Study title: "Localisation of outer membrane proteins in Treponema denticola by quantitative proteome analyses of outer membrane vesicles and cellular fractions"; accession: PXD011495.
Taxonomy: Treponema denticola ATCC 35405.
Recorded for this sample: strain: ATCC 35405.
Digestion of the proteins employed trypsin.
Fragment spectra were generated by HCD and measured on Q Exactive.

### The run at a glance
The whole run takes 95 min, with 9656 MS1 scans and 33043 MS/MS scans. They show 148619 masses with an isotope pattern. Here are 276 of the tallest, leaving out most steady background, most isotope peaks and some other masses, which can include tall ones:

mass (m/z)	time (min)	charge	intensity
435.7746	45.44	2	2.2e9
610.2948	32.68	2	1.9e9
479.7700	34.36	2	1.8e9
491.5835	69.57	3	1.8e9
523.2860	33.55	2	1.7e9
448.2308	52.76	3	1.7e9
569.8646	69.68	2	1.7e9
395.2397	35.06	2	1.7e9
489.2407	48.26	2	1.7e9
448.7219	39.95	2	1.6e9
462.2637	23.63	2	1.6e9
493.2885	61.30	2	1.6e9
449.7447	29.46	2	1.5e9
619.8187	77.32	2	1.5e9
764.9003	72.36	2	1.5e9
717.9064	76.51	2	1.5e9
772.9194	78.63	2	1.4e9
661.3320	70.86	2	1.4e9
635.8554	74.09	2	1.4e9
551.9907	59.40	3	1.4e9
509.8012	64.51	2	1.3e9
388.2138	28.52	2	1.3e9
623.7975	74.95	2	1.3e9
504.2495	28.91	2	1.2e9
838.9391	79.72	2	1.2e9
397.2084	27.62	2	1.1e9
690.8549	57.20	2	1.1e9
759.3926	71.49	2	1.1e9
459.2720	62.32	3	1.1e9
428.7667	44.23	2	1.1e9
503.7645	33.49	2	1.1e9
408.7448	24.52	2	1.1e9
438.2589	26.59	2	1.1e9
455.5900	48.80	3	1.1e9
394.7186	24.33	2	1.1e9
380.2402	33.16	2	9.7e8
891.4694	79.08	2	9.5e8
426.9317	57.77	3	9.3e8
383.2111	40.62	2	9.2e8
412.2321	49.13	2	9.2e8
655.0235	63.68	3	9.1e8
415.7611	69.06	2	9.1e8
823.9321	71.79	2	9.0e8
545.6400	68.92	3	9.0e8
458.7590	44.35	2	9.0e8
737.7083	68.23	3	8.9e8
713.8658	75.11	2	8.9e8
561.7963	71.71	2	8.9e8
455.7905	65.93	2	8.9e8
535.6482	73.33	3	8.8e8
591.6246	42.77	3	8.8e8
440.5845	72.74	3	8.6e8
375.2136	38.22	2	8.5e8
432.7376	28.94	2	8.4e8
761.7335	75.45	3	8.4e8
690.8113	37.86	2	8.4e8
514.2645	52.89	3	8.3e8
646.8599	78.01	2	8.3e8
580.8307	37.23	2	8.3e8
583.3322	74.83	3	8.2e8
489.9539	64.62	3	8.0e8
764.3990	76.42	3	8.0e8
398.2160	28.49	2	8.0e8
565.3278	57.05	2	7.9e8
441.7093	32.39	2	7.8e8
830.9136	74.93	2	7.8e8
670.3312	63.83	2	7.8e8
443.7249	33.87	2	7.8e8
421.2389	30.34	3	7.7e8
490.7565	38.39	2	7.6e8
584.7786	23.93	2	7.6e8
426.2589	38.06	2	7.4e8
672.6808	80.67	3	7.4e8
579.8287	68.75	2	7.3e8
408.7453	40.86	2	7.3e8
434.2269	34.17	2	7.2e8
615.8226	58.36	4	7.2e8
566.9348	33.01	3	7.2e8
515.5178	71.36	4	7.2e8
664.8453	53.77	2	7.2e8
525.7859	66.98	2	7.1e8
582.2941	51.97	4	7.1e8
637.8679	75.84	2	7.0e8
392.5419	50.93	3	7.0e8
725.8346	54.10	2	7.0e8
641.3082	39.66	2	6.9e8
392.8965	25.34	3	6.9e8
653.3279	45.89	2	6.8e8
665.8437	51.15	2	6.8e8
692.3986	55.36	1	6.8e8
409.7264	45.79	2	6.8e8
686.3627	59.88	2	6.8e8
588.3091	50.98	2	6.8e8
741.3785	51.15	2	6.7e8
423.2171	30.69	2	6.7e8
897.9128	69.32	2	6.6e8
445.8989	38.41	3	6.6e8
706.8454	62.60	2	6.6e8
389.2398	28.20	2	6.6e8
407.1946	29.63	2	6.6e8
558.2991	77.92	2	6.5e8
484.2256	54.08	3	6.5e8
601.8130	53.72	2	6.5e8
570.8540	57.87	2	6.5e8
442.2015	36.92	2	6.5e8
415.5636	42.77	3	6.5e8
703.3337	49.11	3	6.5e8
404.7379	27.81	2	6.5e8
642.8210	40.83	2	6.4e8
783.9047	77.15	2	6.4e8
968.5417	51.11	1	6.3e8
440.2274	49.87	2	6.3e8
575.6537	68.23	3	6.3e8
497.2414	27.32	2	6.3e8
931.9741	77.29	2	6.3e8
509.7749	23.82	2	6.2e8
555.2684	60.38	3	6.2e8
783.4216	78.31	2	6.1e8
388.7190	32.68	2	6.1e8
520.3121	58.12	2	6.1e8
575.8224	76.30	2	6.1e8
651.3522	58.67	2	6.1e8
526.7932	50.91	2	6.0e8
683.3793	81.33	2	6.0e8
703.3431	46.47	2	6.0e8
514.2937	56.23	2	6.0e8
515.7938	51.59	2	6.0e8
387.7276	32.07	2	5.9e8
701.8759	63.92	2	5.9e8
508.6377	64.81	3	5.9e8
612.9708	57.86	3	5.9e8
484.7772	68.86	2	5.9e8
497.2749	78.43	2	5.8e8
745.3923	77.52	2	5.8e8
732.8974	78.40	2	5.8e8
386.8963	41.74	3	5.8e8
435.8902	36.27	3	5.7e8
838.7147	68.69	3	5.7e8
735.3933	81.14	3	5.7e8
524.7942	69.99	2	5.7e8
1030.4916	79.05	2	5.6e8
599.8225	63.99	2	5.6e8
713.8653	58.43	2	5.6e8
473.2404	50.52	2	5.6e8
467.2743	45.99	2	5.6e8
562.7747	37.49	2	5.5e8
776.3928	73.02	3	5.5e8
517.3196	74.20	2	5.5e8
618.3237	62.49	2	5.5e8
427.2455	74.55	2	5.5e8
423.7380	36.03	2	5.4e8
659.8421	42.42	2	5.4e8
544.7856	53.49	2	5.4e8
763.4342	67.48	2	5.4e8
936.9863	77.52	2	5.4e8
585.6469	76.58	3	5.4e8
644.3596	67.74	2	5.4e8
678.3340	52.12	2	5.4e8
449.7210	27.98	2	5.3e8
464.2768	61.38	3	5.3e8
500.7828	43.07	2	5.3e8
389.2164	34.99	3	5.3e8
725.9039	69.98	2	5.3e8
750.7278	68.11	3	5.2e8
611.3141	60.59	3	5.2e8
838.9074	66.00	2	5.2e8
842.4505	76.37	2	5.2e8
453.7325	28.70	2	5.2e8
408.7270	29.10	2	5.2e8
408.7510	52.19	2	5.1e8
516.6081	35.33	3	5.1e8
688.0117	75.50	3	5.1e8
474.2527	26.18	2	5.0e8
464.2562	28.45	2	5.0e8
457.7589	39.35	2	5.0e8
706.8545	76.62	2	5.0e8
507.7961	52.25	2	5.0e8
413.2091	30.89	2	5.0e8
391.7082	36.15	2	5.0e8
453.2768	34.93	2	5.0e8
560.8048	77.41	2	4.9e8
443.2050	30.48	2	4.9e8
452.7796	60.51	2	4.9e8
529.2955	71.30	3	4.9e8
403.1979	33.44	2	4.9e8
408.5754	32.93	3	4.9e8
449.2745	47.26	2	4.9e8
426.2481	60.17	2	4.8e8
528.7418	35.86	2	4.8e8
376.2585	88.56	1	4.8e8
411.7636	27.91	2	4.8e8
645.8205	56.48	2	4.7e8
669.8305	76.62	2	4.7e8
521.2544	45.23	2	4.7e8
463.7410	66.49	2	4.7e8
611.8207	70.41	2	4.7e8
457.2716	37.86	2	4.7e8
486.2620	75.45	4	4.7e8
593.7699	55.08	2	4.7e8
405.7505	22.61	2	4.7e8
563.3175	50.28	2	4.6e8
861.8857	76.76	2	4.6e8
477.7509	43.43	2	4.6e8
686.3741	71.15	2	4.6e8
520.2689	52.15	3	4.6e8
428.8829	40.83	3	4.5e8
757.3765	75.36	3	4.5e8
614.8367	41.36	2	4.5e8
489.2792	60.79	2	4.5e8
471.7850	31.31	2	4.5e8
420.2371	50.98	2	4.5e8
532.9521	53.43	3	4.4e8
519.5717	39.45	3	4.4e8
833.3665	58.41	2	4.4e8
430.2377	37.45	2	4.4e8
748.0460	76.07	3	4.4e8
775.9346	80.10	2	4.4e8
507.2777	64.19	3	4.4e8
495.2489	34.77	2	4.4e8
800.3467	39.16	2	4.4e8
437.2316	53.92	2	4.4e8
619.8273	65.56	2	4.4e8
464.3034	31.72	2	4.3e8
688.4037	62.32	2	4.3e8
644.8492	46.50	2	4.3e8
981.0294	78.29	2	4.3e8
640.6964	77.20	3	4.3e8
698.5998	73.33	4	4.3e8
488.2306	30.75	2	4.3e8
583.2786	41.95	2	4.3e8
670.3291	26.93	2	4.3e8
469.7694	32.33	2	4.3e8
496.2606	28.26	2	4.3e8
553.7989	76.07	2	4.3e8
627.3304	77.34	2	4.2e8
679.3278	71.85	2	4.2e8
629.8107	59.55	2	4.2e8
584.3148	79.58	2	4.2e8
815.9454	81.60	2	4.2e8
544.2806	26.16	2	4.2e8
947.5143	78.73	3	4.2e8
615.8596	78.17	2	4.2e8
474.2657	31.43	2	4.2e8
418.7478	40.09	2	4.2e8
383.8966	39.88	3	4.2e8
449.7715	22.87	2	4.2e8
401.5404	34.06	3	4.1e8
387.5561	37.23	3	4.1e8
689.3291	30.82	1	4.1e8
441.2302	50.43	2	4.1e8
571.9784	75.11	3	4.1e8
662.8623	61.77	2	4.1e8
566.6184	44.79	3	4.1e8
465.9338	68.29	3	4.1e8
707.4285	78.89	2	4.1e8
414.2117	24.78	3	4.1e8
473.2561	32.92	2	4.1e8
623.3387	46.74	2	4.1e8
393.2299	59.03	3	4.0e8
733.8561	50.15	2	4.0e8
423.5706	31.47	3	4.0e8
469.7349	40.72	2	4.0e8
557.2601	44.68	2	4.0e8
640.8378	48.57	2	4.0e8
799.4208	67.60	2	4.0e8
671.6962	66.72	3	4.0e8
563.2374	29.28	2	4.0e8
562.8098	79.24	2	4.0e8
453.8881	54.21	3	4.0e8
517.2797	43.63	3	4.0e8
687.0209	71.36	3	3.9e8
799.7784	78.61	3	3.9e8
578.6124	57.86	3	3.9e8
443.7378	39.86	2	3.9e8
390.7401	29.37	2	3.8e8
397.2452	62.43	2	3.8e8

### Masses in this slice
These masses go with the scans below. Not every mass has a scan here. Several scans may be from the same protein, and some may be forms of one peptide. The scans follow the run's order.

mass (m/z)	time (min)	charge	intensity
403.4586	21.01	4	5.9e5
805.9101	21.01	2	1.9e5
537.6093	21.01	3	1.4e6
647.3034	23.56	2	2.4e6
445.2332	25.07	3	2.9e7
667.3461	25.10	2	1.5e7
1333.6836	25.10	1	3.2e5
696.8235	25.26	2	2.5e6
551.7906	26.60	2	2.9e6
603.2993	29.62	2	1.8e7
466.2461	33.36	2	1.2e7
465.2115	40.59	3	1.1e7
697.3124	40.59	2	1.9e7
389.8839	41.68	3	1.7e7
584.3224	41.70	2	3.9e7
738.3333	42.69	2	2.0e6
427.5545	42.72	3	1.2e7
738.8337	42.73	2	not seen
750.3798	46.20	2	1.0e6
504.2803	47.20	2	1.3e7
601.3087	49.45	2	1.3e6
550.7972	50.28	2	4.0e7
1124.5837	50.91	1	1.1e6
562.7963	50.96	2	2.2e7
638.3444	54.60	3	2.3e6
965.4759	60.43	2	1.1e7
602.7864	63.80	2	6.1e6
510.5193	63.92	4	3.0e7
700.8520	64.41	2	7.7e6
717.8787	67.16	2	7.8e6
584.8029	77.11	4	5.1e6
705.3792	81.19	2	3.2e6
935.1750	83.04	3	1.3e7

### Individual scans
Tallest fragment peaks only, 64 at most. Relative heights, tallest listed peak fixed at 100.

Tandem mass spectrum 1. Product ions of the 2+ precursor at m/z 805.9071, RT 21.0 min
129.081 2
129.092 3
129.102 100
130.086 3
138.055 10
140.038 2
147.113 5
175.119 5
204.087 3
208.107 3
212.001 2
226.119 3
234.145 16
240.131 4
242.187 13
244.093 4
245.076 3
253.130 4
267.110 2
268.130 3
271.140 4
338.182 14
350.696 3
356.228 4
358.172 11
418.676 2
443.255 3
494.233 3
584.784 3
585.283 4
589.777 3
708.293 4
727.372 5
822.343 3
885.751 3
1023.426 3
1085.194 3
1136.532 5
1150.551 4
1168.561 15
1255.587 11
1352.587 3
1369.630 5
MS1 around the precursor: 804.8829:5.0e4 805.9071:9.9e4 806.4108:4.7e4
Peak labels: {"y1-H2O": 129.10, "y2": 234.15, "y10": 1168.56, "b2": 242.19, "y11": 1255.59, "y1": 147.11, "y12": 1369.63, "y6": 727.37, "internal PSQEHE": 708.29, "b3": 356.23, "y10^2 13C": 585.28, "b10": 1150.55, "y1-NH3": 130.09, "internal HENI": 494.23, "y10^2": 584.78}
Sequences that fit:
1) LKNSPSQEHENISK, 0.90
Protein: Flagellar biosynthesis protein FlhF (flhF, Q3V8B4)

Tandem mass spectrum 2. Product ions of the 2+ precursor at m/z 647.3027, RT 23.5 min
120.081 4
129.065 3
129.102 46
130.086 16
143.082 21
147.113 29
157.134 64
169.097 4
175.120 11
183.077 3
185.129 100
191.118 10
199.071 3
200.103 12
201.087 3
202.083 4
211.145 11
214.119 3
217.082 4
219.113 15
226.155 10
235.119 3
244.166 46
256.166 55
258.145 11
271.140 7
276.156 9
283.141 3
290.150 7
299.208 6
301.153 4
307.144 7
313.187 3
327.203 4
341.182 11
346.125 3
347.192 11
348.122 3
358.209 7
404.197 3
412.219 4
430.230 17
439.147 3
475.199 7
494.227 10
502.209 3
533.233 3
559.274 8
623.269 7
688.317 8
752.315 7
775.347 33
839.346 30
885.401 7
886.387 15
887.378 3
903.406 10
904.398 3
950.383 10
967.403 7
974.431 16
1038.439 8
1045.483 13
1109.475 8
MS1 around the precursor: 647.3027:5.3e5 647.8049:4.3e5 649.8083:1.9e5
Peak labels: {"b2": 185.13, "a2": 157.13, "b3": 256.17, "y1-H2O": 129.10, "y7-CH4SO": 775.35, "y7": 839.35, "y1": 147.11, "internal AA": 143.08, "y4-CH4SO": 430.23, "y1-NH3": 130.09, "y10-CH4SO": 1045.48, "internal AQ": 200.10, "y3": 347.19, "y2-H2O": 258.15, "y4": 494.23, "y8-NH3": 950.38, "y8-CH4SO": 903.41, "y2": 276.16, "y10": 1109.48, "y5-CH4SO": 559.27, "y6-CH4SO": 688.32, "y9": 1038.44, "y5": 623.27, "y6": 752.32, "y8-H2O^2": 475.20, "y8": 967.40, "internal AAQ": 271.14, "a4": 299.21, "b4": 327.20, "internal SE": 217.08, "internal AE-H2O": 183.08, "internal AAA": 214.12, "internal AE": 201.09, "internal EM(ox)A": 348.12, "internal SEE": 346.13, "internal SE-H2O": 199.07}
Sequences that fit:
1) LAAAQSEEM(ox)AEK, 0.99
Protein: Flagellar biosynthesis protein FlhF (flhF, Q3V8B4)

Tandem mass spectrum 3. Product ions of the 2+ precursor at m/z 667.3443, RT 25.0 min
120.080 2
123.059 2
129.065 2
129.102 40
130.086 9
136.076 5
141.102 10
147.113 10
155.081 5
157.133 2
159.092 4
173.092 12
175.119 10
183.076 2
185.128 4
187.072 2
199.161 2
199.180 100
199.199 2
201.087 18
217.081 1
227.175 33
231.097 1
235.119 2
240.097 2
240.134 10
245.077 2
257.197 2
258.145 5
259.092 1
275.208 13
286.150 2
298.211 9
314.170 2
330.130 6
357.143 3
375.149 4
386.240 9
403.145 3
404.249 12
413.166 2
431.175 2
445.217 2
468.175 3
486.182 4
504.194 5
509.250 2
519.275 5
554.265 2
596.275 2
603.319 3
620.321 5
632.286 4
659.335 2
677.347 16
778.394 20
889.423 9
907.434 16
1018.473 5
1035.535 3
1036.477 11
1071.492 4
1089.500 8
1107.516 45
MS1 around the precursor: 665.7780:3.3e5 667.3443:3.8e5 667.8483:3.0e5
Peak labels: {"a2": 199.18, "y10": 1107.52, "y1-H2O": 129.10, "b2": 227.18, "y7": 778.39, "internal AE": 201.09, "y6": 677.35, "y8": 907.43, "y2": 275.21, "internal AE-CO": 173.09, "y3": 404.25, "y9": 1036.48, "y1": 147.11, "internal EK-H2O": 240.13, "y1-NH3": 130.09, "y3-H2O": 386.24, "y8-H2O": 889.42, "b3": 298.21, "y10-H2O": 1089.50, "internal AEE": 330.13, "internal EK": 258.15, "y4": 519.28, "y9-H2O": 1018.47, "y5": 620.32, "internal TGTD": 375.15, "internal IA": 185.13, "internal GTDE": 403.15, "y10^2": 554.27, "internal DE": 245.08, "internal AE-H2O": 183.08, "internal IA-CO": 157.13, "internal IAE": 314.17, "internal AEET": 431.18, "y8-H2O^2": 445.22, "y6-H2O": 659.34, "y2-H2O": 257.20, "internal ET": 231.10, "internal EE": 259.09, "internal TD": 217.08}
Sequences that fit:
1) LIAEETGTDEKK, 0.99
Protein: ATP-dependent Clp protease proteolytic subunit 2 (clpP2, Q73JM9)

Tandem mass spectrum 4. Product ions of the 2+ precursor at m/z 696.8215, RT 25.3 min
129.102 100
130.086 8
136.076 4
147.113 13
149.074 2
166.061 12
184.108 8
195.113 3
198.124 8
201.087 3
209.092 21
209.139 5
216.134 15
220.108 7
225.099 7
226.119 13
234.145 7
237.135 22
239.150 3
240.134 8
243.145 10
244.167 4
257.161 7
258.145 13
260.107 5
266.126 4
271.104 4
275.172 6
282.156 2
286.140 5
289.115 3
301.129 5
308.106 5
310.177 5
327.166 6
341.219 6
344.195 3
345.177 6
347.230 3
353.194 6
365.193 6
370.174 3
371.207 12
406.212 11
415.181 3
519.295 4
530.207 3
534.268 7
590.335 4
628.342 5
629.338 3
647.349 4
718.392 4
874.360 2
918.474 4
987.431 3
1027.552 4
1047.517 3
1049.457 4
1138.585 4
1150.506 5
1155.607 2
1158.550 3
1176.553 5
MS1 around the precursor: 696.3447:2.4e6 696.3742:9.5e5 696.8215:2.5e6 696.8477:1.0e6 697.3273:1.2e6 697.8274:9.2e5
Peak labels: {"y1-H2O": 129.10, "y2-NH3": 258.15, "b2-NH3": 226.12, "y1": 147.11, "y3": 406.21, "b2": 243.15, "y1-NH3": 130.09, "y2-H2O": 257.16, "y2": 275.17, "b3-NH3": 327.17, "y10": 1150.51, "y5": 590.34, "y9": 1049.46, "y4": 519.30, "internal DDAL": 415.18, "b3": 344.20, "b9": 987.43, "b8": 874.36}
Sequences that fit:
1) NKTNDDDALMQK, 0.90
Protein: ATP-dependent Clp protease proteolytic subunit 2 (clpP2, Q73JM9)

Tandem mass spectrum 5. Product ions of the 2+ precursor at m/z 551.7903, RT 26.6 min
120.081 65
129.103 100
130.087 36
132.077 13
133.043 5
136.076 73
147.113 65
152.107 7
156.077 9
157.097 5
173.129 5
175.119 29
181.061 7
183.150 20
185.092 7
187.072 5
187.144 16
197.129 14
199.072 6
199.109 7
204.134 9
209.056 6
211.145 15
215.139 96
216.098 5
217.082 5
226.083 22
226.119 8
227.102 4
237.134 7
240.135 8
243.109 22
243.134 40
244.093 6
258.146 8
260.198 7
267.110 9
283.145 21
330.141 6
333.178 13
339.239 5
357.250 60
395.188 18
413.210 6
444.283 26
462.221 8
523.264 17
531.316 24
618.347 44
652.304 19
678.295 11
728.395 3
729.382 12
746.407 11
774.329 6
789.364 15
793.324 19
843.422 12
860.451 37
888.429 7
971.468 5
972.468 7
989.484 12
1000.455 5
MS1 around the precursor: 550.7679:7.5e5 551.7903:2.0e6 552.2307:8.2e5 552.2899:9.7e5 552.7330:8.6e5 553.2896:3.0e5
Peak labels: {"y1-H2O": 129.10, "a2": 215.14, "y1": 147.11, "y3": 357.25, "y6": 618.35, "b2": 243.13, "y8": 860.45, "y1-NH3": 130.09, "y4": 444.28, "y5": 531.32, "internal NQ": 243.11, "internal EN-H2O": 226.08, "internal PI-CO": 183.15, "internal PI": 211.15, "y9": 989.48, "y7-NH3": 729.38, "y8-NH3": 843.42, "y7": 746.41, "internal SP": 185.09, "y2": 260.20, "y9-NH3": 972.47, "internal EN": 244.09, "internal NQS": 330.14, "y3-H2O": 339.24, "internal QS": 216.10, "internal SP-CO": 157.10, "y7-H2O": 728.40}
Sequences that fit:
1) LENQSSSPIK, 0.99
Protein: Flagellar biosynthesis protein FlhF (flhF, Q3V8B4)
Looks chimeric with: FYDSEEGEK (2+, m/z 552.23): y3 333.18, y4 462.22, y6 678.30, y7 793.32

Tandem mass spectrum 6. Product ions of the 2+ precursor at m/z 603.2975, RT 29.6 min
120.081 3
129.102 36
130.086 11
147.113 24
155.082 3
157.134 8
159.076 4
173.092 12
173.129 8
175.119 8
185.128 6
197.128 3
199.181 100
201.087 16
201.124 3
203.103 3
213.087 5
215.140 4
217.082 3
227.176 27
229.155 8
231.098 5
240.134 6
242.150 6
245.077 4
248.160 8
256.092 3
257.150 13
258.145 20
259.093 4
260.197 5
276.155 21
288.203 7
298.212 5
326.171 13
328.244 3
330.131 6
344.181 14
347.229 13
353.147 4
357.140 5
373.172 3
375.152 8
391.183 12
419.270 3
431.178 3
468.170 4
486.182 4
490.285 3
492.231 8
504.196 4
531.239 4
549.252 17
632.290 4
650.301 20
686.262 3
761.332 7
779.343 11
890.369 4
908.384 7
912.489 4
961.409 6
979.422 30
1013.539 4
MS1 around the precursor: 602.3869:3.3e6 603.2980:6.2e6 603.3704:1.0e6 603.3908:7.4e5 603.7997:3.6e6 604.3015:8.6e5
Against scan 3, the neutral mass is about 128.09 Da lighter. Shared peaks include that scan's b2, b3 and y1. Shifted by that mass: that scan's y3 to 276.16 (y2 here), y4 to 391.18 (y3 here), y5 to 492.23 (y4 here), y6 to 549.25 (y5 here), y7 to 650.30 (y6 here).
Peak labels: {"a2": 199.18, "y1-H2O": 129.10, "y9": 979.42, "b2": 227.18, "y1": 147.11, "y2": 276.16, "y2-H2O": 258.15, "y6": 650.30, "y5": 549.25, "internal AE": 201.09, "y3": 391.18, "internal AE-CO": 173.09, "y1-NH3": 130.09, "y7": 779.34, "y4": 492.23, "internal TGTD": 375.15, "internal IA-CO": 157.13, "y8": 908.38, "y7-H2O": 761.33, "internal IA": 185.13, "internal AEE": 330.13, "y9-H2O": 961.41, "internal ET": 231.10, "internal ET-H2O": 213.09, "b3": 298.21, "y6-H2O": 632.29, "y8-H2O": 890.37, "internal TG": 159.08, "y5-H2O": 531.24, "internal EE": 259.09, "internal DE": 245.08, "internal ET-CO": 203.10, "y3-H2O": 373.17, "internal AEET": 431.18, "internal TD": 217.08}
Sequences that fit:
1) LIAEETGTDEK, 0.99
Protein: ATP-dependent Clp protease proteolytic subunit 2 (clpP2, Q73JM9)

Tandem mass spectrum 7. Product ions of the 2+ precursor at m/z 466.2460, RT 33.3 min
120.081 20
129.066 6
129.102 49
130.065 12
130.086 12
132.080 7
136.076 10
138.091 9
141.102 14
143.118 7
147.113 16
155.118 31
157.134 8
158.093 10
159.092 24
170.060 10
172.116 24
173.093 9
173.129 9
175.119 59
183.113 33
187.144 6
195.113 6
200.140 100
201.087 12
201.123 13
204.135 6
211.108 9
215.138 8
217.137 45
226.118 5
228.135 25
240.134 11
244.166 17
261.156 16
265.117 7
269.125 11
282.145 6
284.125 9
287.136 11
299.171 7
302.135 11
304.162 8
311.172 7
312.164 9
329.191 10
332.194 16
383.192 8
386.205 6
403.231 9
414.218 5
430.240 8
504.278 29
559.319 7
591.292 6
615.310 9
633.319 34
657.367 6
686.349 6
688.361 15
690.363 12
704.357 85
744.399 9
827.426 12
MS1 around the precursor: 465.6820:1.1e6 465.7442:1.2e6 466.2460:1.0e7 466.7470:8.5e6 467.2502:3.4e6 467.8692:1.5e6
Peak labels: {"a2": 200.14, "y6": 704.36, "y1": 175.12, "y5": 633.32, "y4": 504.28, "b2": 228.14, "internal AET": 302.14, "y2-NH3": 287.14, "y1-NH3": 158.09, "b2-NH3": 211.11, "y3": 403.23, "y5-H2O": 615.31, "internal AET-H2O": 284.13, "y2": 304.16, "b3": 299.17, "y6-H2O": 686.35, "b3-NH3": 282.15, "y3-NH3": 386.21}
Sequences that fit:
1) NLAETVER, 0.99
Protein: Flagellar biosynthesis protein FlhF (flhF, Q3V8B4)

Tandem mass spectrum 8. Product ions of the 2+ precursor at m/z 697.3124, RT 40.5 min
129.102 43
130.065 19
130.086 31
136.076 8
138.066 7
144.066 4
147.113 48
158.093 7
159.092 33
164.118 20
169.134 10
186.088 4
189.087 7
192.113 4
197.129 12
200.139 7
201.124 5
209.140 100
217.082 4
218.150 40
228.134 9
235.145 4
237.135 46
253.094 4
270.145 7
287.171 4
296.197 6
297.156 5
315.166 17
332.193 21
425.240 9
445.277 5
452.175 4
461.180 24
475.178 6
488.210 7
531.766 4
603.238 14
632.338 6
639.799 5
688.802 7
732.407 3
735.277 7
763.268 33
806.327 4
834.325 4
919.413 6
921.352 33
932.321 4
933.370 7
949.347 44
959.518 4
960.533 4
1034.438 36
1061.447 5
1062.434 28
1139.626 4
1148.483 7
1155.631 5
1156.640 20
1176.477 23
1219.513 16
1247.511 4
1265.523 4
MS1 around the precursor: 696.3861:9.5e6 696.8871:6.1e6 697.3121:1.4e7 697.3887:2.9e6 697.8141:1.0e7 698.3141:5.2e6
Peak labels: {"y1": 147.11, "b7": 949.35, "y1-H2O": 129.10, "y2": 218.15, "a8": 1034.44, "b6": 763.27, "immonium W": 159.09, "a7": 921.35, "y1-NH3": 130.09, "b8": 1062.43, "b9": 1176.48, "y3": 332.19, "y3-NH3": 315.17, "a10": 1219.51, "b5": 603.24, "internal LN": 228.13, "a6": 735.28, "b4": 488.21, "a2": 189.09, "y2-H2O": 200.14, "a9": 1148.48, "internal NA-CO": 158.09, "p-NH3^2": 688.80, "b7^2": 475.18, "y10^2": 639.80, "y2-NH3": 201.12, "y4": 445.28, "y8^2": 531.77, "b10": 1247.51, "b2": 217.08, "internal NA": 186.09, "b7-NH3": 932.32}
Sequences that fit:
1) DTDRDC(cam)WLNAK, 0.99
Protein: ATP-dependent Clp protease proteolytic subunit 2 (clpP2, Q73JM9)

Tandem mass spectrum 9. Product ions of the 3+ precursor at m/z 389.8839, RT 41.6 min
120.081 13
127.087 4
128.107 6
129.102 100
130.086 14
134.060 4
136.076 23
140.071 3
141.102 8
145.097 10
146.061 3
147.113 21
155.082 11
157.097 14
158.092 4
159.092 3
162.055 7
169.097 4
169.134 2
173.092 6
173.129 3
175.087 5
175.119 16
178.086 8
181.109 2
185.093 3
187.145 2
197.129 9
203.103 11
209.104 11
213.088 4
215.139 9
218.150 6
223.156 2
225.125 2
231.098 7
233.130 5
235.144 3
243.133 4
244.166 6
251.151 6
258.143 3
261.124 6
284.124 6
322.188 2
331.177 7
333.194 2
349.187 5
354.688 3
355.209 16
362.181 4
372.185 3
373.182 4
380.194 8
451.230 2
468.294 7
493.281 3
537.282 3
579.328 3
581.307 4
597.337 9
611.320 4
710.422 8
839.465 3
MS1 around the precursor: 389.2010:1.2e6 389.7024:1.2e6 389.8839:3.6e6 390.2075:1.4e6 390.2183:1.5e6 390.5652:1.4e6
Peak labels: {"a2": 129.10, "y1": 147.11, "y3": 355.21, "b2": 157.10, "y1-NH3": 130.09, "internal HA": 209.10, "internal TE-CO": 203.10, "internal AT-H2O": 155.08, "internal AT-CO": 145.10, "y5": 597.34, "internal EI-CO": 215.14, "y6": 710.42, "internal EIH": 380.19, "internal TE": 231.10, "y4": 468.29, "y2": 218.15, "internal IH": 251.15, "internal AT": 173.09, "internal EI": 243.13, "internal TE-H2O": 213.09, "internal EIH-H2O": 362.18, "y5-H2O": 579.33, "y7": 839.47, "internal IEIH": 493.28, "internal HA-CO": 181.11, "internal EIHA": 451.23, "internal IHA": 322.19, "internal IH-CO": 223.16, "internal EI-H2O": 225.13}
Sequences that fit:
1) GVATEIEIHAK, 0.99
Protein: ATP-dependent Clp protease proteolytic subunit 2 (clpP2, Q73JM9)

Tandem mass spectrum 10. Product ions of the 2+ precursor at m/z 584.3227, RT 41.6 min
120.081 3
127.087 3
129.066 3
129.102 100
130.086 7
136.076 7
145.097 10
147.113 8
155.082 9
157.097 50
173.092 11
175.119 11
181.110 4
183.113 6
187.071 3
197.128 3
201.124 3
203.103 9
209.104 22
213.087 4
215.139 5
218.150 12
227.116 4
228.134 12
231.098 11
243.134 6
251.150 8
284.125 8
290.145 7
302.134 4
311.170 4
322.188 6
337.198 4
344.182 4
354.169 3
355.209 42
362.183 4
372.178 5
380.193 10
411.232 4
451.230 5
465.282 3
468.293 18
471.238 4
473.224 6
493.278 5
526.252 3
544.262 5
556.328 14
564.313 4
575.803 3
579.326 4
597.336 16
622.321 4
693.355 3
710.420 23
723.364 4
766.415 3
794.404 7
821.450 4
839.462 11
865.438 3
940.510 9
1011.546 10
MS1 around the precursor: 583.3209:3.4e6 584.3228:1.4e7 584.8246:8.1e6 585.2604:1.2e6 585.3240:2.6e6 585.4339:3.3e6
The same neutral mass as scan 9, in a different charge state and at about the same time. Recurring here: that scan's b2, y1, y2, y3, y4, y5, y6 and y7.
Peak labels: {"a2": 129.10, "b2": 157.10, "y3": 355.21, "y6": 710.42, "internal HA": 209.10, "y4": 468.29, "y5": 597.34, "b3": 228.13, "y2": 218.15, "internal TE": 231.10, "internal AT": 173.09, "y7": 839.46, "internal AT-CO": 145.10, "internal EIH": 380.19, "y9": 1011.55, "internal AT-H2O": 155.08, "y8": 940.51, "internal TE-CO": 203.10, "internal IH": 251.15, "internal ATE-H2O": 284.13, "y1": 147.11, "y1-NH3": 130.09, "internal IHA": 322.19, "internal TEIE": 473.22, "internal EI": 243.13, "internal EIE": 372.18, "internal IEIH": 493.28, "internal EI-CO": 215.14, "internal EIHA": 451.23, "internal TE-H2O": 213.09, "y7-H2O": 821.45, "y3-H2O": 337.20, "internal HA-CO": 181.11, "internal ATE": 302.13, "y5-H2O": 579.33, "internal EIH-H2O": 362.18, "b4-H2O": 311.17, "internal TEI": 344.18, "y7-H2O^2": 411.23, "internal EIE-H2O": 354.17, "y2-NH3": 201.12}
Sequences that fit:
1) GVATEIEIHAK, 0.99
Protein: ATP-dependent Clp protease proteolytic subunit 2 (clpP2, Q73JM9)

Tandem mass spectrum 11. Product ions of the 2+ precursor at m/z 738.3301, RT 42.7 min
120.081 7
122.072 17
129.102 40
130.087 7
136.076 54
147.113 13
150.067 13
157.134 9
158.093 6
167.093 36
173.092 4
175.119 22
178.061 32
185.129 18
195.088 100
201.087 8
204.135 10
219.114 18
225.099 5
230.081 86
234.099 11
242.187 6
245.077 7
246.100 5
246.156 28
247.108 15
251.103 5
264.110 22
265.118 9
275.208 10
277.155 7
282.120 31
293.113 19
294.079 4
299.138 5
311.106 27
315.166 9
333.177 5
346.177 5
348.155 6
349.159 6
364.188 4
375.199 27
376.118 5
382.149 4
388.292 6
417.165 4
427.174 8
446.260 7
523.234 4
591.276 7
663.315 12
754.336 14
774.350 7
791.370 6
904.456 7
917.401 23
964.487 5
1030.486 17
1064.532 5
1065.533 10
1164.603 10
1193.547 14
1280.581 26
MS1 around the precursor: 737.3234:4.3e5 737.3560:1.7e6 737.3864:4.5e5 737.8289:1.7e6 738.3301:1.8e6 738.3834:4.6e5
Peak labels: {"b2": 195.09, "immonium Y": 136.08, "a2": 167.09, "b3": 282.12, "y2": 246.16, "y3": 375.20, "y10": 1280.58, "y7": 917.40, "b3-H2O": 264.11, "y1": 175.12, "y8": 1030.49, "internal YT-H2O": 247.11, "y9": 1193.55, "y6": 754.34, "internal YT": 265.12, "b4-H2O": 427.17, "internal EA": 201.09, "y5": 591.28, "internal DE": 245.08, "internal YL": 277.16, "y1-NH3": 158.09, "internal HS": 225.10, "internal SY": 251.10, "internal SYL-H2O": 346.18, "internal TDEA": 417.17, "internal SYL": 364.19, "internal EA-CO": 173.09}
Sequences that fit:
1) GHSYLYYTDEAR with an M+1 precursor, 0.90
Protein: Serine aminopeptidase S33 domain-containing protein (TDE_0371, Q73QS2)

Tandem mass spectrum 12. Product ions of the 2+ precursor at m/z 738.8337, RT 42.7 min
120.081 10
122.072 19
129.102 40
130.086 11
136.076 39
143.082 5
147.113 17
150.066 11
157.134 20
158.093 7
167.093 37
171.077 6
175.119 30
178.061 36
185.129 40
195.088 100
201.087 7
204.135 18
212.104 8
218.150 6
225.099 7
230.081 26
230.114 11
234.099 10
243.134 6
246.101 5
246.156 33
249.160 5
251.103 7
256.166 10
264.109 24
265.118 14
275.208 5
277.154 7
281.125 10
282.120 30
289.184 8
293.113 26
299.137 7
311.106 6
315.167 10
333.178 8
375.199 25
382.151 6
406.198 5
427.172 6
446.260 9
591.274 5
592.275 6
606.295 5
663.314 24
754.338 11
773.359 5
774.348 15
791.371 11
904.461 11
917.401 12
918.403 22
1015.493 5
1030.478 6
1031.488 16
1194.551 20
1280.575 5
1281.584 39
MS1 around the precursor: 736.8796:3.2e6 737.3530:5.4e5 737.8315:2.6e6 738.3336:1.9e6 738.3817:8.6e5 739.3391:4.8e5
Peak labels: {"b2": 195.09, "y10 13C": 1281.58, "immonium Y": 136.08, "a2": 167.09, "y2": 246.16, "b3": 282.12, "y1": 175.12, "y3": 375.20, "b3-H2O": 264.11, "y7 13C": 918.40, "y8 13C": 1031.49, "y7": 917.40, "y6": 754.34, "y1-NH3": 158.09, "b4-H2O": 427.17, "y8": 1030.48, "y5 13C": 592.28, "y10": 1280.58, "y5": 591.27}
Sequences that fit:
1) GHSYLYYTDEAR with an M+2 precursor, 0.90
Protein: Serine aminopeptidase S33 domain-containing protein (TDE_0371, Q73QS2)

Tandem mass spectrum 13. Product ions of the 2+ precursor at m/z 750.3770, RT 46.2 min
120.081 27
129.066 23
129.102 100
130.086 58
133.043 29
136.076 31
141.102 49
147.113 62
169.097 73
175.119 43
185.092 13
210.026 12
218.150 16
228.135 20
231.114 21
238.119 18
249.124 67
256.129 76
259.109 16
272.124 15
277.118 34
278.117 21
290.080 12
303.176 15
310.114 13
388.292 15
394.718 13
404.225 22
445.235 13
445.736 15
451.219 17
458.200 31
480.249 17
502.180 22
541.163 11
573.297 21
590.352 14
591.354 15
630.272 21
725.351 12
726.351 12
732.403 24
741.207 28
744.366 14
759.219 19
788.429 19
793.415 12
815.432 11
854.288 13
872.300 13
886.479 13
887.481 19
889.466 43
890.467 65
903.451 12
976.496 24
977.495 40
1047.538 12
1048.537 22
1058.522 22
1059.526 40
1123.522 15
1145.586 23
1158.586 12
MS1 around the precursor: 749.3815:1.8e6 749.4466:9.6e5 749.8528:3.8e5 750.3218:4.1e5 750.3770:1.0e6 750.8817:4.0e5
Peak labels: nothing assigned
Sequences that fit: unidentified

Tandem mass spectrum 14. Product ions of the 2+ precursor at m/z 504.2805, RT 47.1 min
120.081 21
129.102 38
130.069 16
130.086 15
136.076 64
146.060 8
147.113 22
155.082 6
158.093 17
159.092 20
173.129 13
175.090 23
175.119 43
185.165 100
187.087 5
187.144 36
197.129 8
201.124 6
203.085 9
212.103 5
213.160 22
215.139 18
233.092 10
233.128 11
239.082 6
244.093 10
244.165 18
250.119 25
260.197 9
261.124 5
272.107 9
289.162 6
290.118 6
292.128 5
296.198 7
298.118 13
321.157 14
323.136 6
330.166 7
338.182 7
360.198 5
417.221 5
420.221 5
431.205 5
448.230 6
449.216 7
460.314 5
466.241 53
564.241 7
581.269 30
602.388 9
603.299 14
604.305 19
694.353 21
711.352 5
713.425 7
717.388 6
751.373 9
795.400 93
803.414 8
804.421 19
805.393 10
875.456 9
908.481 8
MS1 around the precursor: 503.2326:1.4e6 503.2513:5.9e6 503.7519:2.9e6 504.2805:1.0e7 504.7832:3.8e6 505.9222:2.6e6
Peak labels: {"a2": 185.17, "y6": 795.40, "immonium Y": 136.08, "y3": 466.24, "y1": 175.12, "internal IT-CO": 187.14, "y4": 581.27, "b2": 213.16, "y5": 694.35, "internal IT": 215.14, "y1-NH3": 158.09, "y2-NH3": 321.16, "internal DQ": 244.09, "y7": 908.48, "internal IT-H2O": 197.13, "y2": 338.18, "y4-NH3": 564.24, "internal TID": 330.17, "y3-NH3": 449.22, "b3-H2O": 296.20, "y3-H2O": 448.23, "internal QY": 292.13}
Sequences that fit:
1) VITIDQYR, 0.99
Protein: Flagellar biosynthesis protein FlhF (flhF, Q3V8B4)

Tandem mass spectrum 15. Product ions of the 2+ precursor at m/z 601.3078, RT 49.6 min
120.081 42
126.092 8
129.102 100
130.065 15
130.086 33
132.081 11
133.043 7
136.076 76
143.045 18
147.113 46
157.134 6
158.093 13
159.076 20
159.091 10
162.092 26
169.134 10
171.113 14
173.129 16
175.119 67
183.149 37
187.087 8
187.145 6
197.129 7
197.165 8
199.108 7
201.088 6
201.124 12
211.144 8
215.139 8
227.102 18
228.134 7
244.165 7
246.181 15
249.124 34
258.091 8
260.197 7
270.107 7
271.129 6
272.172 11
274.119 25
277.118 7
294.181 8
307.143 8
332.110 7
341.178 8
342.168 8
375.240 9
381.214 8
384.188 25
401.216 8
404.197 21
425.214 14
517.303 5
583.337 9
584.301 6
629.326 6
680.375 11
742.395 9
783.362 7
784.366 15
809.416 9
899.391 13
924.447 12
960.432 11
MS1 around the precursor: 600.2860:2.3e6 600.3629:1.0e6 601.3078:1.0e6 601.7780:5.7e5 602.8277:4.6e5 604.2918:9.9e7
Peak labels: {"y1-H2O": 129.10, "y1": 147.11, "immonium F": 120.08, "y1-NH3": 130.09, "y8": 960.43, "y3": 381.21, "y2": 294.18, "y5": 629.33}
Sequences that fit:
1) KLSEDFTSFK, 0.90
Protein: Serine aminopeptidase S33 domain-containing protein (TDE_0371, Q73QS2)

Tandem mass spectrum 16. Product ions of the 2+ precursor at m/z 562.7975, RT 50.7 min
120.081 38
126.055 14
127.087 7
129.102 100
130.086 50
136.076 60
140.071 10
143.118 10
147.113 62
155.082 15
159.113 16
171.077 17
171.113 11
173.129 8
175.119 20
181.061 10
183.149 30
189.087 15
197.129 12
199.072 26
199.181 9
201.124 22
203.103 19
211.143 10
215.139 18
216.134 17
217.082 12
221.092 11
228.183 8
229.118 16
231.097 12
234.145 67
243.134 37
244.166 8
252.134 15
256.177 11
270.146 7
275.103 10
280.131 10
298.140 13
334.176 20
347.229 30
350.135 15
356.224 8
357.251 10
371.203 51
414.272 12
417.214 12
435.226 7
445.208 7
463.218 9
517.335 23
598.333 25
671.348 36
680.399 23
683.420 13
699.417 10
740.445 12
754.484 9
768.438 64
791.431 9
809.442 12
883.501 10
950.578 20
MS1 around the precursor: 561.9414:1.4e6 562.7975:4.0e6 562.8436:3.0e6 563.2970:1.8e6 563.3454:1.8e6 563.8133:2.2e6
Peak labels: {"y1-H2O": 129.10, "y2": 234.15, "y1": 147.11, "immonium Y": 136.08, "y1-NH3": 130.09, "y3": 347.23, "b2-H2O": 199.07, "y6": 680.40, "y5": 517.34, "internal YGL": 334.18, "y2-H2O": 216.13, "internal EYG": 350.14, "a2": 189.09, "b3-H2O": 298.14, "b2": 217.08, "y7": 809.44, "internal EYGL": 463.22, "y7-H2O": 791.43}
Sequences that fit:
1) ESVEYGLISK, 0.99
Protein: ATP-dependent Clp protease proteolytic subunit 2 (clpP2, Q73JM9)

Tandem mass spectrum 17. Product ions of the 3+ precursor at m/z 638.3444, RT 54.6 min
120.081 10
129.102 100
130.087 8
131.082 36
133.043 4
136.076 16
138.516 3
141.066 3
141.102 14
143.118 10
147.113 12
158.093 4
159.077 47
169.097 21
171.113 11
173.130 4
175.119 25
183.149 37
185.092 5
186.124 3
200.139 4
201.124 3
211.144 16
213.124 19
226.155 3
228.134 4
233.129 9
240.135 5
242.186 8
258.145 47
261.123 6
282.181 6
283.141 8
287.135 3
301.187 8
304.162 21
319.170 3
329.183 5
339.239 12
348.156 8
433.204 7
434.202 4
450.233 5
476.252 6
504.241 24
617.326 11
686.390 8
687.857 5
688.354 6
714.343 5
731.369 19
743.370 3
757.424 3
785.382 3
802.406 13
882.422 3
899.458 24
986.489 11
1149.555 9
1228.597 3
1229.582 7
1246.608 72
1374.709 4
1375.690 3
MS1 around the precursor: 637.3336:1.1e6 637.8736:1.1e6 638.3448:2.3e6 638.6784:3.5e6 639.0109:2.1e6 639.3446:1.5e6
Peak labels: {"y11": 1246.61, "b3": 258.15, "b2": 159.08, "internal PI-CO": 183.15, "a2": 131.08, "y1": 175.12, "y4": 504.24, "y8": 899.46, "y2": 304.16, "internal AP": 169.10, "y6": 731.37, "internal PI": 211.14, "immonium Y": 136.08, "internal AP-CO": 141.10, "y7": 802.41, "internal PIK": 339.24, "y9": 986.49, "internal AV": 171.11, "y5": 617.33, "internal AV-CO": 143.12, "y10": 1149.56, "internal PY-CO": 233.13, "internal PAN": 283.14, "internal IK": 242.19, "internal PYS": 348.16, "internal PIKPYS": 686.39, "a4": 301.19, "y3": 433.20, "y11-NH3": 1229.58, "internal KPYS": 476.25, "y12^2 13C": 688.35, "internal PY": 261.12, "internal API": 282.18, "b4": 329.18, "y6-NH3": 714.34, "y8^2": 450.23, "b3-H2O": 240.14, "internal SP": 185.09, "y12^2": 687.86, "internal NL": 228.13, "internal NL-CO": 200.14, "y1-NH3": 158.09, "y12": 1374.71, "y2-NH3": 287.14, "y7-NH3": 785.38, "y11-H2O": 1228.60, "internal KP": 226.16, "b2-H2O": 141.07}
Sequences that fit:
1) SAVAPIKPYSPANLAEER, 0.99
Protein: Flagellar biosynthesis protein FlhF (flhF, Q3V8B4)

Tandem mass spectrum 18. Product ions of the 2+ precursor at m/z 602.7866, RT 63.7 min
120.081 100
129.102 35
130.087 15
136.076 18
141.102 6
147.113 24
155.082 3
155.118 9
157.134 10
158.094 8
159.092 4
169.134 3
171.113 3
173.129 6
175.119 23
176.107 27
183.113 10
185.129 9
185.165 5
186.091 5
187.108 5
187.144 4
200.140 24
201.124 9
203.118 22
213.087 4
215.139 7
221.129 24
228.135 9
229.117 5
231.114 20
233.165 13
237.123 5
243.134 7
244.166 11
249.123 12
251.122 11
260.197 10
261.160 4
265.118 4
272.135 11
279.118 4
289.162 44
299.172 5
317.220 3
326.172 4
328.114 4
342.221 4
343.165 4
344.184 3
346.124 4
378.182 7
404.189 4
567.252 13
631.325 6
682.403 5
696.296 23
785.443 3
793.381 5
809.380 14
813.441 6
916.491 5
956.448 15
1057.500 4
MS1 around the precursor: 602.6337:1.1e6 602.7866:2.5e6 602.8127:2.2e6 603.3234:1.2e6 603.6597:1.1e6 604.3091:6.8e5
Peak labels: {"immonium F": 120.08, "y2": 289.16, "a2": 221.13, "y5": 696.30, "y1": 175.12, "b2-H2O": 231.11, "immonium Y": 136.08, "y7": 956.45, "y6": 809.38, "internal FI-CO": 233.17, "y4": 567.25, "b2": 249.12, "y2-NH3": 272.14, "y1-NH3": 158.09, "b3-H2O": 378.18, "internal IE": 243.13, "internal IE-CO": 215.14, "internal FI": 261.16, "y3": 404.19, "y8": 1057.50}
Sequences that fit:
1) FTFIEYDNR, 0.99
Protein: Serine aminopeptidase S33 domain-containing protein (TDE_0371, Q73QS2)

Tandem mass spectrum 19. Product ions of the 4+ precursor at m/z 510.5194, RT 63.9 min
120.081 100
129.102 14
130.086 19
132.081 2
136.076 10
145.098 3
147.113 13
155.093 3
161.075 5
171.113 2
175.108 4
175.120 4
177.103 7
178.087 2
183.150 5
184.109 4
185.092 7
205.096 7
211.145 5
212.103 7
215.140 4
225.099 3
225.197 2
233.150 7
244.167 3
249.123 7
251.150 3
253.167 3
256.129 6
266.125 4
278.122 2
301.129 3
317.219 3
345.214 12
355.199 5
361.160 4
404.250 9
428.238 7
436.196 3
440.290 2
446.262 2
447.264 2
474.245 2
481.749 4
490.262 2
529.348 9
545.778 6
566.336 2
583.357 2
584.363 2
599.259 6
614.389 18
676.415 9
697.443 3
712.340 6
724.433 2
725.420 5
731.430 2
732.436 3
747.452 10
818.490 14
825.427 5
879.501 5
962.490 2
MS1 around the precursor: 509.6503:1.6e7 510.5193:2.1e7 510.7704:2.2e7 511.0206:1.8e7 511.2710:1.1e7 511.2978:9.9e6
Peak labels: {"immonium F": 120.08, "y1-NH3": 130.09, "y6": 614.39, "y1-H2O": 129.10, "y1": 147.11, "immonium Y": 136.08, "y4": 404.25, "b2": 205.10, "a2": 177.10, "internal PN": 212.10, "internal PNSHYL": 712.34, "internal PNSHY": 599.26, "internal PL-CO": 183.15, "y7-NH3": 725.42, "y8": 879.50, "internal PLSG": 355.20, "internal PL": 211.15, "internal HQ": 266.13, "internal PN-CO": 184.11, "internal PNSH": 436.20, "internal SH": 225.10, "internal IH": 251.15, "internal HY": 301.13, "y3": 317.22, "y7-H2O": 724.43, "internal GI": 171.11}
Sequences that fit:
1) FGMPNSHYLIHQPLSGIK, 0.90
Protein: ATP-dependent Clp protease proteolytic subunit 2 (clpP2, Q73JM9)

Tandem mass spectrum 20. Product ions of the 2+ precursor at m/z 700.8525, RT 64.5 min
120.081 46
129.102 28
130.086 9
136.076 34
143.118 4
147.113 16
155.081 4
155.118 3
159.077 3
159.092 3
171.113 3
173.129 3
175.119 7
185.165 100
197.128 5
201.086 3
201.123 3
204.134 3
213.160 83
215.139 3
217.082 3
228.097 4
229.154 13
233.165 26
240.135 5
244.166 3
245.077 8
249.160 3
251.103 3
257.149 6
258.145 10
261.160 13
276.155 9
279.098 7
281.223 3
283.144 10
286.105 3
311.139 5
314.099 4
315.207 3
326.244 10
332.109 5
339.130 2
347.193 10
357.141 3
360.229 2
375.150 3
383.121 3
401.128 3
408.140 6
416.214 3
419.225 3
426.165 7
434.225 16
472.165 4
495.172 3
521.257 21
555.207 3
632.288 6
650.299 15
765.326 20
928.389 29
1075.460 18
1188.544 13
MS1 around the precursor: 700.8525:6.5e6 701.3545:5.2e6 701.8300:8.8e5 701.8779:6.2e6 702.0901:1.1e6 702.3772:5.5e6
Peak labels: {"a2": 185.17, "b2": 213.16, "immonium F": 120.08, "immonium Y": 136.08, "y8": 928.39, "y1-H2O": 129.10, "internal LF-CO": 233.17, "y5": 521.26, "y7": 765.33, "y9": 1075.46, "y4": 434.23, "y1": 147.11, "y6": 650.30, "internal LF": 261.16, "y10": 1188.54, "y2-H2O": 258.15, "y3": 347.19, "internal FY-CO": 283.14, "b3": 326.24, "y1-NH3": 130.09, "y2": 276.16, "internal DE": 245.08, "internal YD": 279.10, "internal FYD": 426.17, "internal YDE": 408.14, "y6-H2O": 632.29, "internal FY": 311.14, "internal DES": 332.11, "internal DES-H2O": 314.10, "internal ESSA": 375.15, "internal ES": 217.08, "internal YD-CO": 251.10, "internal FYDE": 555.21, "internal YDES": 495.17, "internal AE": 201.09, "internal SA": 159.08, "y4-H2O": 416.21, "internal VLF": 360.23}
Sequences that fit:
1) IVLFYDESSAEK, 0.99
Protein: Serine aminopeptidase S33 domain-containing protein (TDE_0371, Q73QS2)

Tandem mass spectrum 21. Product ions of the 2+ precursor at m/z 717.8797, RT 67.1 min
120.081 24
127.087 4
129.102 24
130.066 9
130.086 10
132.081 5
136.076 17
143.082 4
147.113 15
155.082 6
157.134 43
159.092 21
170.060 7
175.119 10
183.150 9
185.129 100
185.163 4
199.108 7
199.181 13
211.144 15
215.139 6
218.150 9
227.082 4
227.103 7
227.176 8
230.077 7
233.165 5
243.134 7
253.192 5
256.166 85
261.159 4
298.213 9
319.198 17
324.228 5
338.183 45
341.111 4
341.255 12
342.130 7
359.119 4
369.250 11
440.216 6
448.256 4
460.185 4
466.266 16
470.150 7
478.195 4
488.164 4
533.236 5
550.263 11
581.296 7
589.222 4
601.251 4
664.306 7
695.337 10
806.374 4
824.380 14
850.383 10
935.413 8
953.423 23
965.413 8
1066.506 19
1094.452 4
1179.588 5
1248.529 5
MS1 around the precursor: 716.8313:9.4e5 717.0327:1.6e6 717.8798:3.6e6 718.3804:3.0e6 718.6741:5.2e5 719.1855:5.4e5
Peak labels: {"b2": 185.13, "b3": 256.17, "a2": 157.13, "y1-H2O": 129.10, "immonium F": 120.08, "y8": 953.42, "y9": 1066.51, "y3": 319.20, "y4": 466.27, "y1": 147.11, "y7": 824.38, "internal LL-CO": 199.18, "a4": 341.26, "b4": 369.25, "y1-NH3": 130.09, "y6": 695.34, "internal ALL": 298.21, "y2": 218.15, "internal LL": 227.18, "y8-H2O": 935.41, "y5": 581.30, "internal ND": 230.08, "internal LE": 243.13, "internal LE-CO": 215.14, "y10": 1179.59, "internal EEND": 488.16, "internal AA": 143.08, "internal END-H2O": 341.11, "internal END": 359.12, "y7-H2O": 806.37, "internal NDFT": 478.20, "y4-H2O": 448.26}
Sequences that fit:
1) IAALLEENDFTAK, 0.99
Protein: Flagellar biosynthesis protein FlhF (flhF, Q3V8B4)
Looks chimeric with: WGPEDWNPDYR (2+, m/z 717.81): y1 175.12, y2 338.18, y4 550.26, y5 664.31, y6 850.38, y7 965.41, y8 1094.45, y10 1248.53

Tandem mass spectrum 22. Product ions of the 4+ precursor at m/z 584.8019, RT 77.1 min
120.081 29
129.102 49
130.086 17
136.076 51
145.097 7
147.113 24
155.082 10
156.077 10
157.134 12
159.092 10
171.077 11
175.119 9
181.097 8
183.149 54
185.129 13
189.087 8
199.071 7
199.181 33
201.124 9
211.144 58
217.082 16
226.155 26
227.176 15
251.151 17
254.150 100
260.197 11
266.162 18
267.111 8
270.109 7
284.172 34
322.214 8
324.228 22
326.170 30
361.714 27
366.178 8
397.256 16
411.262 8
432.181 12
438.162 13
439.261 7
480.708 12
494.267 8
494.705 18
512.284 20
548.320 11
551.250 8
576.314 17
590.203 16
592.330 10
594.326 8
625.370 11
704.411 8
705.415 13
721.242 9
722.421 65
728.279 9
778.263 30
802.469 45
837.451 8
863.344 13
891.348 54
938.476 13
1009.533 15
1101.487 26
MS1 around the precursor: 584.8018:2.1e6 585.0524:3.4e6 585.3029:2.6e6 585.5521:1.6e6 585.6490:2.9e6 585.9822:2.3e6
Peak labels: {"y6": 722.42, "b7": 891.35, "immonium Y": 136.08, "y1-H2O": 129.10, "y2": 284.17, "b6": 778.26, "internal DPL": 326.17, "y6^2": 361.71, "b9": 1101.49, "y1": 147.11, "internal IPL": 324.23, "y4": 512.28, "y2-H2O": 266.16, "b8^2": 494.71, "y1-NH3": 130.09, "internal PLDLH": 576.31, "y3": 397.26, "b4": 590.20, "y9": 1009.53, "y5": 625.37, "b5": 721.24, "b9^2": 551.25, "internal DLH": 366.18, "y6-H2O": 704.41, "y7": 837.45}
Sequences that fit:
1) YC(cam)EHMGIPLIIATDPLDLHK, 0.99
Protein: Flagellar biosynthesis protein FlhF (flhF, Q3V8B4)

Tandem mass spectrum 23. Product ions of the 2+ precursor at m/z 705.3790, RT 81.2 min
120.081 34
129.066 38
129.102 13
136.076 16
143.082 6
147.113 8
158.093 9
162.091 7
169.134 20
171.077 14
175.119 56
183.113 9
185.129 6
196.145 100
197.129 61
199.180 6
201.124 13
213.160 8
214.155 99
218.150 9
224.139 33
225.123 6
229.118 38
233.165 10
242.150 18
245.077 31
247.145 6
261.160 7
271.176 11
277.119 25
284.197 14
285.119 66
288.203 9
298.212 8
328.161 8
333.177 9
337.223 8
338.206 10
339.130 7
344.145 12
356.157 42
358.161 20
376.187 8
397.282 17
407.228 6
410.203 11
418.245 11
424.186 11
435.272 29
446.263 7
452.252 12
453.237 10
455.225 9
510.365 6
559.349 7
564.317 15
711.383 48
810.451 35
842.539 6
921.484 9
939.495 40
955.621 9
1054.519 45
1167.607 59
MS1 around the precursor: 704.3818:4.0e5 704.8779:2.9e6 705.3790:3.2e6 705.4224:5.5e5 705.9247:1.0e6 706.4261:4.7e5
Peak labels: {"a2": 214.16, "y9": 1167.61, "y1": 175.12, "y5": 711.38, "y8": 1054.52, "y7": 939.50, "internal LD": 229.12, "y6": 810.45, "immonium F": 120.08, "b2-H2O": 224.14, "internal DE": 245.08, "y3": 435.27, "internal FE": 277.12, "internal LDE": 358.16, "b2": 242.15, "y4": 564.32, "internal LD-CO": 201.12, "internal DEV": 344.15, "b4-H2O": 452.25, "y2-NH3": 271.18, "y3-NH3": 418.25, "internal FEF": 424.19, "internal FI-CO": 233.17, "b3-NH3": 338.21, "b4-NH3": 453.24, "y1-NH3": 158.09, "y2": 288.20, "y7-H2O": 921.48, "internal EVF": 376.19, "b3-H2O": 337.22, "internal FI": 261.16, "internal VF": 247.15, "b2-NH3": 225.12}
Sequences that fit:
1) QILDEVFEFIR with an M+1 precursor, 0.99
Protein: Serine aminopeptidase S33 domain-containing protein (TDE_0371, Q73QS2)

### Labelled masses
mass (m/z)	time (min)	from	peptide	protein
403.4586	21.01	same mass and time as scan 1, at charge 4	LKNSPSQEHENISK	flhF
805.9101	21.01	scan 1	LKNSPSQEHENISK	flhF
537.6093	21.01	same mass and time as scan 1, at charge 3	LKNSPSQEHENISK	flhF
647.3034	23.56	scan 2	LAAAQSEEM(ox)AEK	flhF
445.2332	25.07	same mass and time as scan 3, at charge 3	LIAEETGTDEKK	clpP2
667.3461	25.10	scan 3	LIAEETGTDEKK	clpP2
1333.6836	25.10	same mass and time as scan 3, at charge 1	LIAEETGTDEKK	clpP2
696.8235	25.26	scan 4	NKTNDDDALMQK	clpP2
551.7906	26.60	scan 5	LENQSSSPIK	flhF
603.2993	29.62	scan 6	LIAEETGTDEK	clpP2
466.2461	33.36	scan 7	NLAETVER	flhF
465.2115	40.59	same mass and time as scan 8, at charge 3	DTDRDC(cam)WLNAK	clpP2
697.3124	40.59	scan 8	DTDRDC(cam)WLNAK	clpP2
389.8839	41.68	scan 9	GVATEIEIHAK	clpP2
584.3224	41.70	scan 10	GVATEIEIHAK	clpP2
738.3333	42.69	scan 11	GHSYLYYTDEAR with an M+1 precursor	Serine aminopeptidase S33 domain-containing protein (Q73QS2)
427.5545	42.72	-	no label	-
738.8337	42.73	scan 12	GHSYLYYTDEAR with an M+2 precursor	Serine aminopeptidase S33 domain-containing protein (Q73QS2)
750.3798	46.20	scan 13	no label	-
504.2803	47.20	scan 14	VITIDQYR	flhF
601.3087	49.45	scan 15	KLSEDFTSFK	Serine aminopeptidase S33 domain-containing protein (Q73QS2)
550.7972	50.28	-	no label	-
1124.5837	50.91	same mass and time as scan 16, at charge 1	ESVEYGLISK	clpP2
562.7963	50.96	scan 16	ESVEYGLISK	clpP2
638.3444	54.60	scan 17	SAVAPIKPYSPANLAEER	flhF
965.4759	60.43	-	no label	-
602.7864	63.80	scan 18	FTFIEYDNR	Serine aminopeptidase S33 domain-containing protein (Q73QS2)
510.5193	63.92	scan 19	FGMPNSHYLIHQPLSGIK	clpP2
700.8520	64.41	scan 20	IVLFYDESSAEK	Serine aminopeptidase S33 domain-containing protein (Q73QS2)
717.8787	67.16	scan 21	IAALLEENDFTAK	flhF
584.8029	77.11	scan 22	YC(cam)EHMGIPLIIATDPLDLHK	flhF
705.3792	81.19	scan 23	QILDEVFEFIR with an M+1 precursor	Serine aminopeptidase S33 domain-containing protein (Q73QS2)
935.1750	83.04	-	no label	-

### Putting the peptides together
- Scans 1, 2, 5, 7, 14, 17, 21 and 22: 8 peptides of Flagellar biosynthesis protein FlhF (flhF, Q3V8B4). These scans cover residues 74-91, 97-108, 116-125, 135-142, 149-175, 267-274 and 284-303 of its 446 residues.
- Scans 3, 4, 6, 8, 9, 10, 16 and 19: 7 peptides of ATP-dependent Clp protease proteolytic subunit 2 (clpP2, Q73JM9). These scans cover residues 13-24, 114-142, 154-165 and 169-189 of its 200 residues.
- Scans 11, 12, 15, 18, 20 and 23: 5 peptides of Serine aminopeptidase S33 domain-containing protein (TDE_0371, Q73QS2). These scans cover residues 271-291, 296-305, 341-352 and 368-378 of its 615 residues.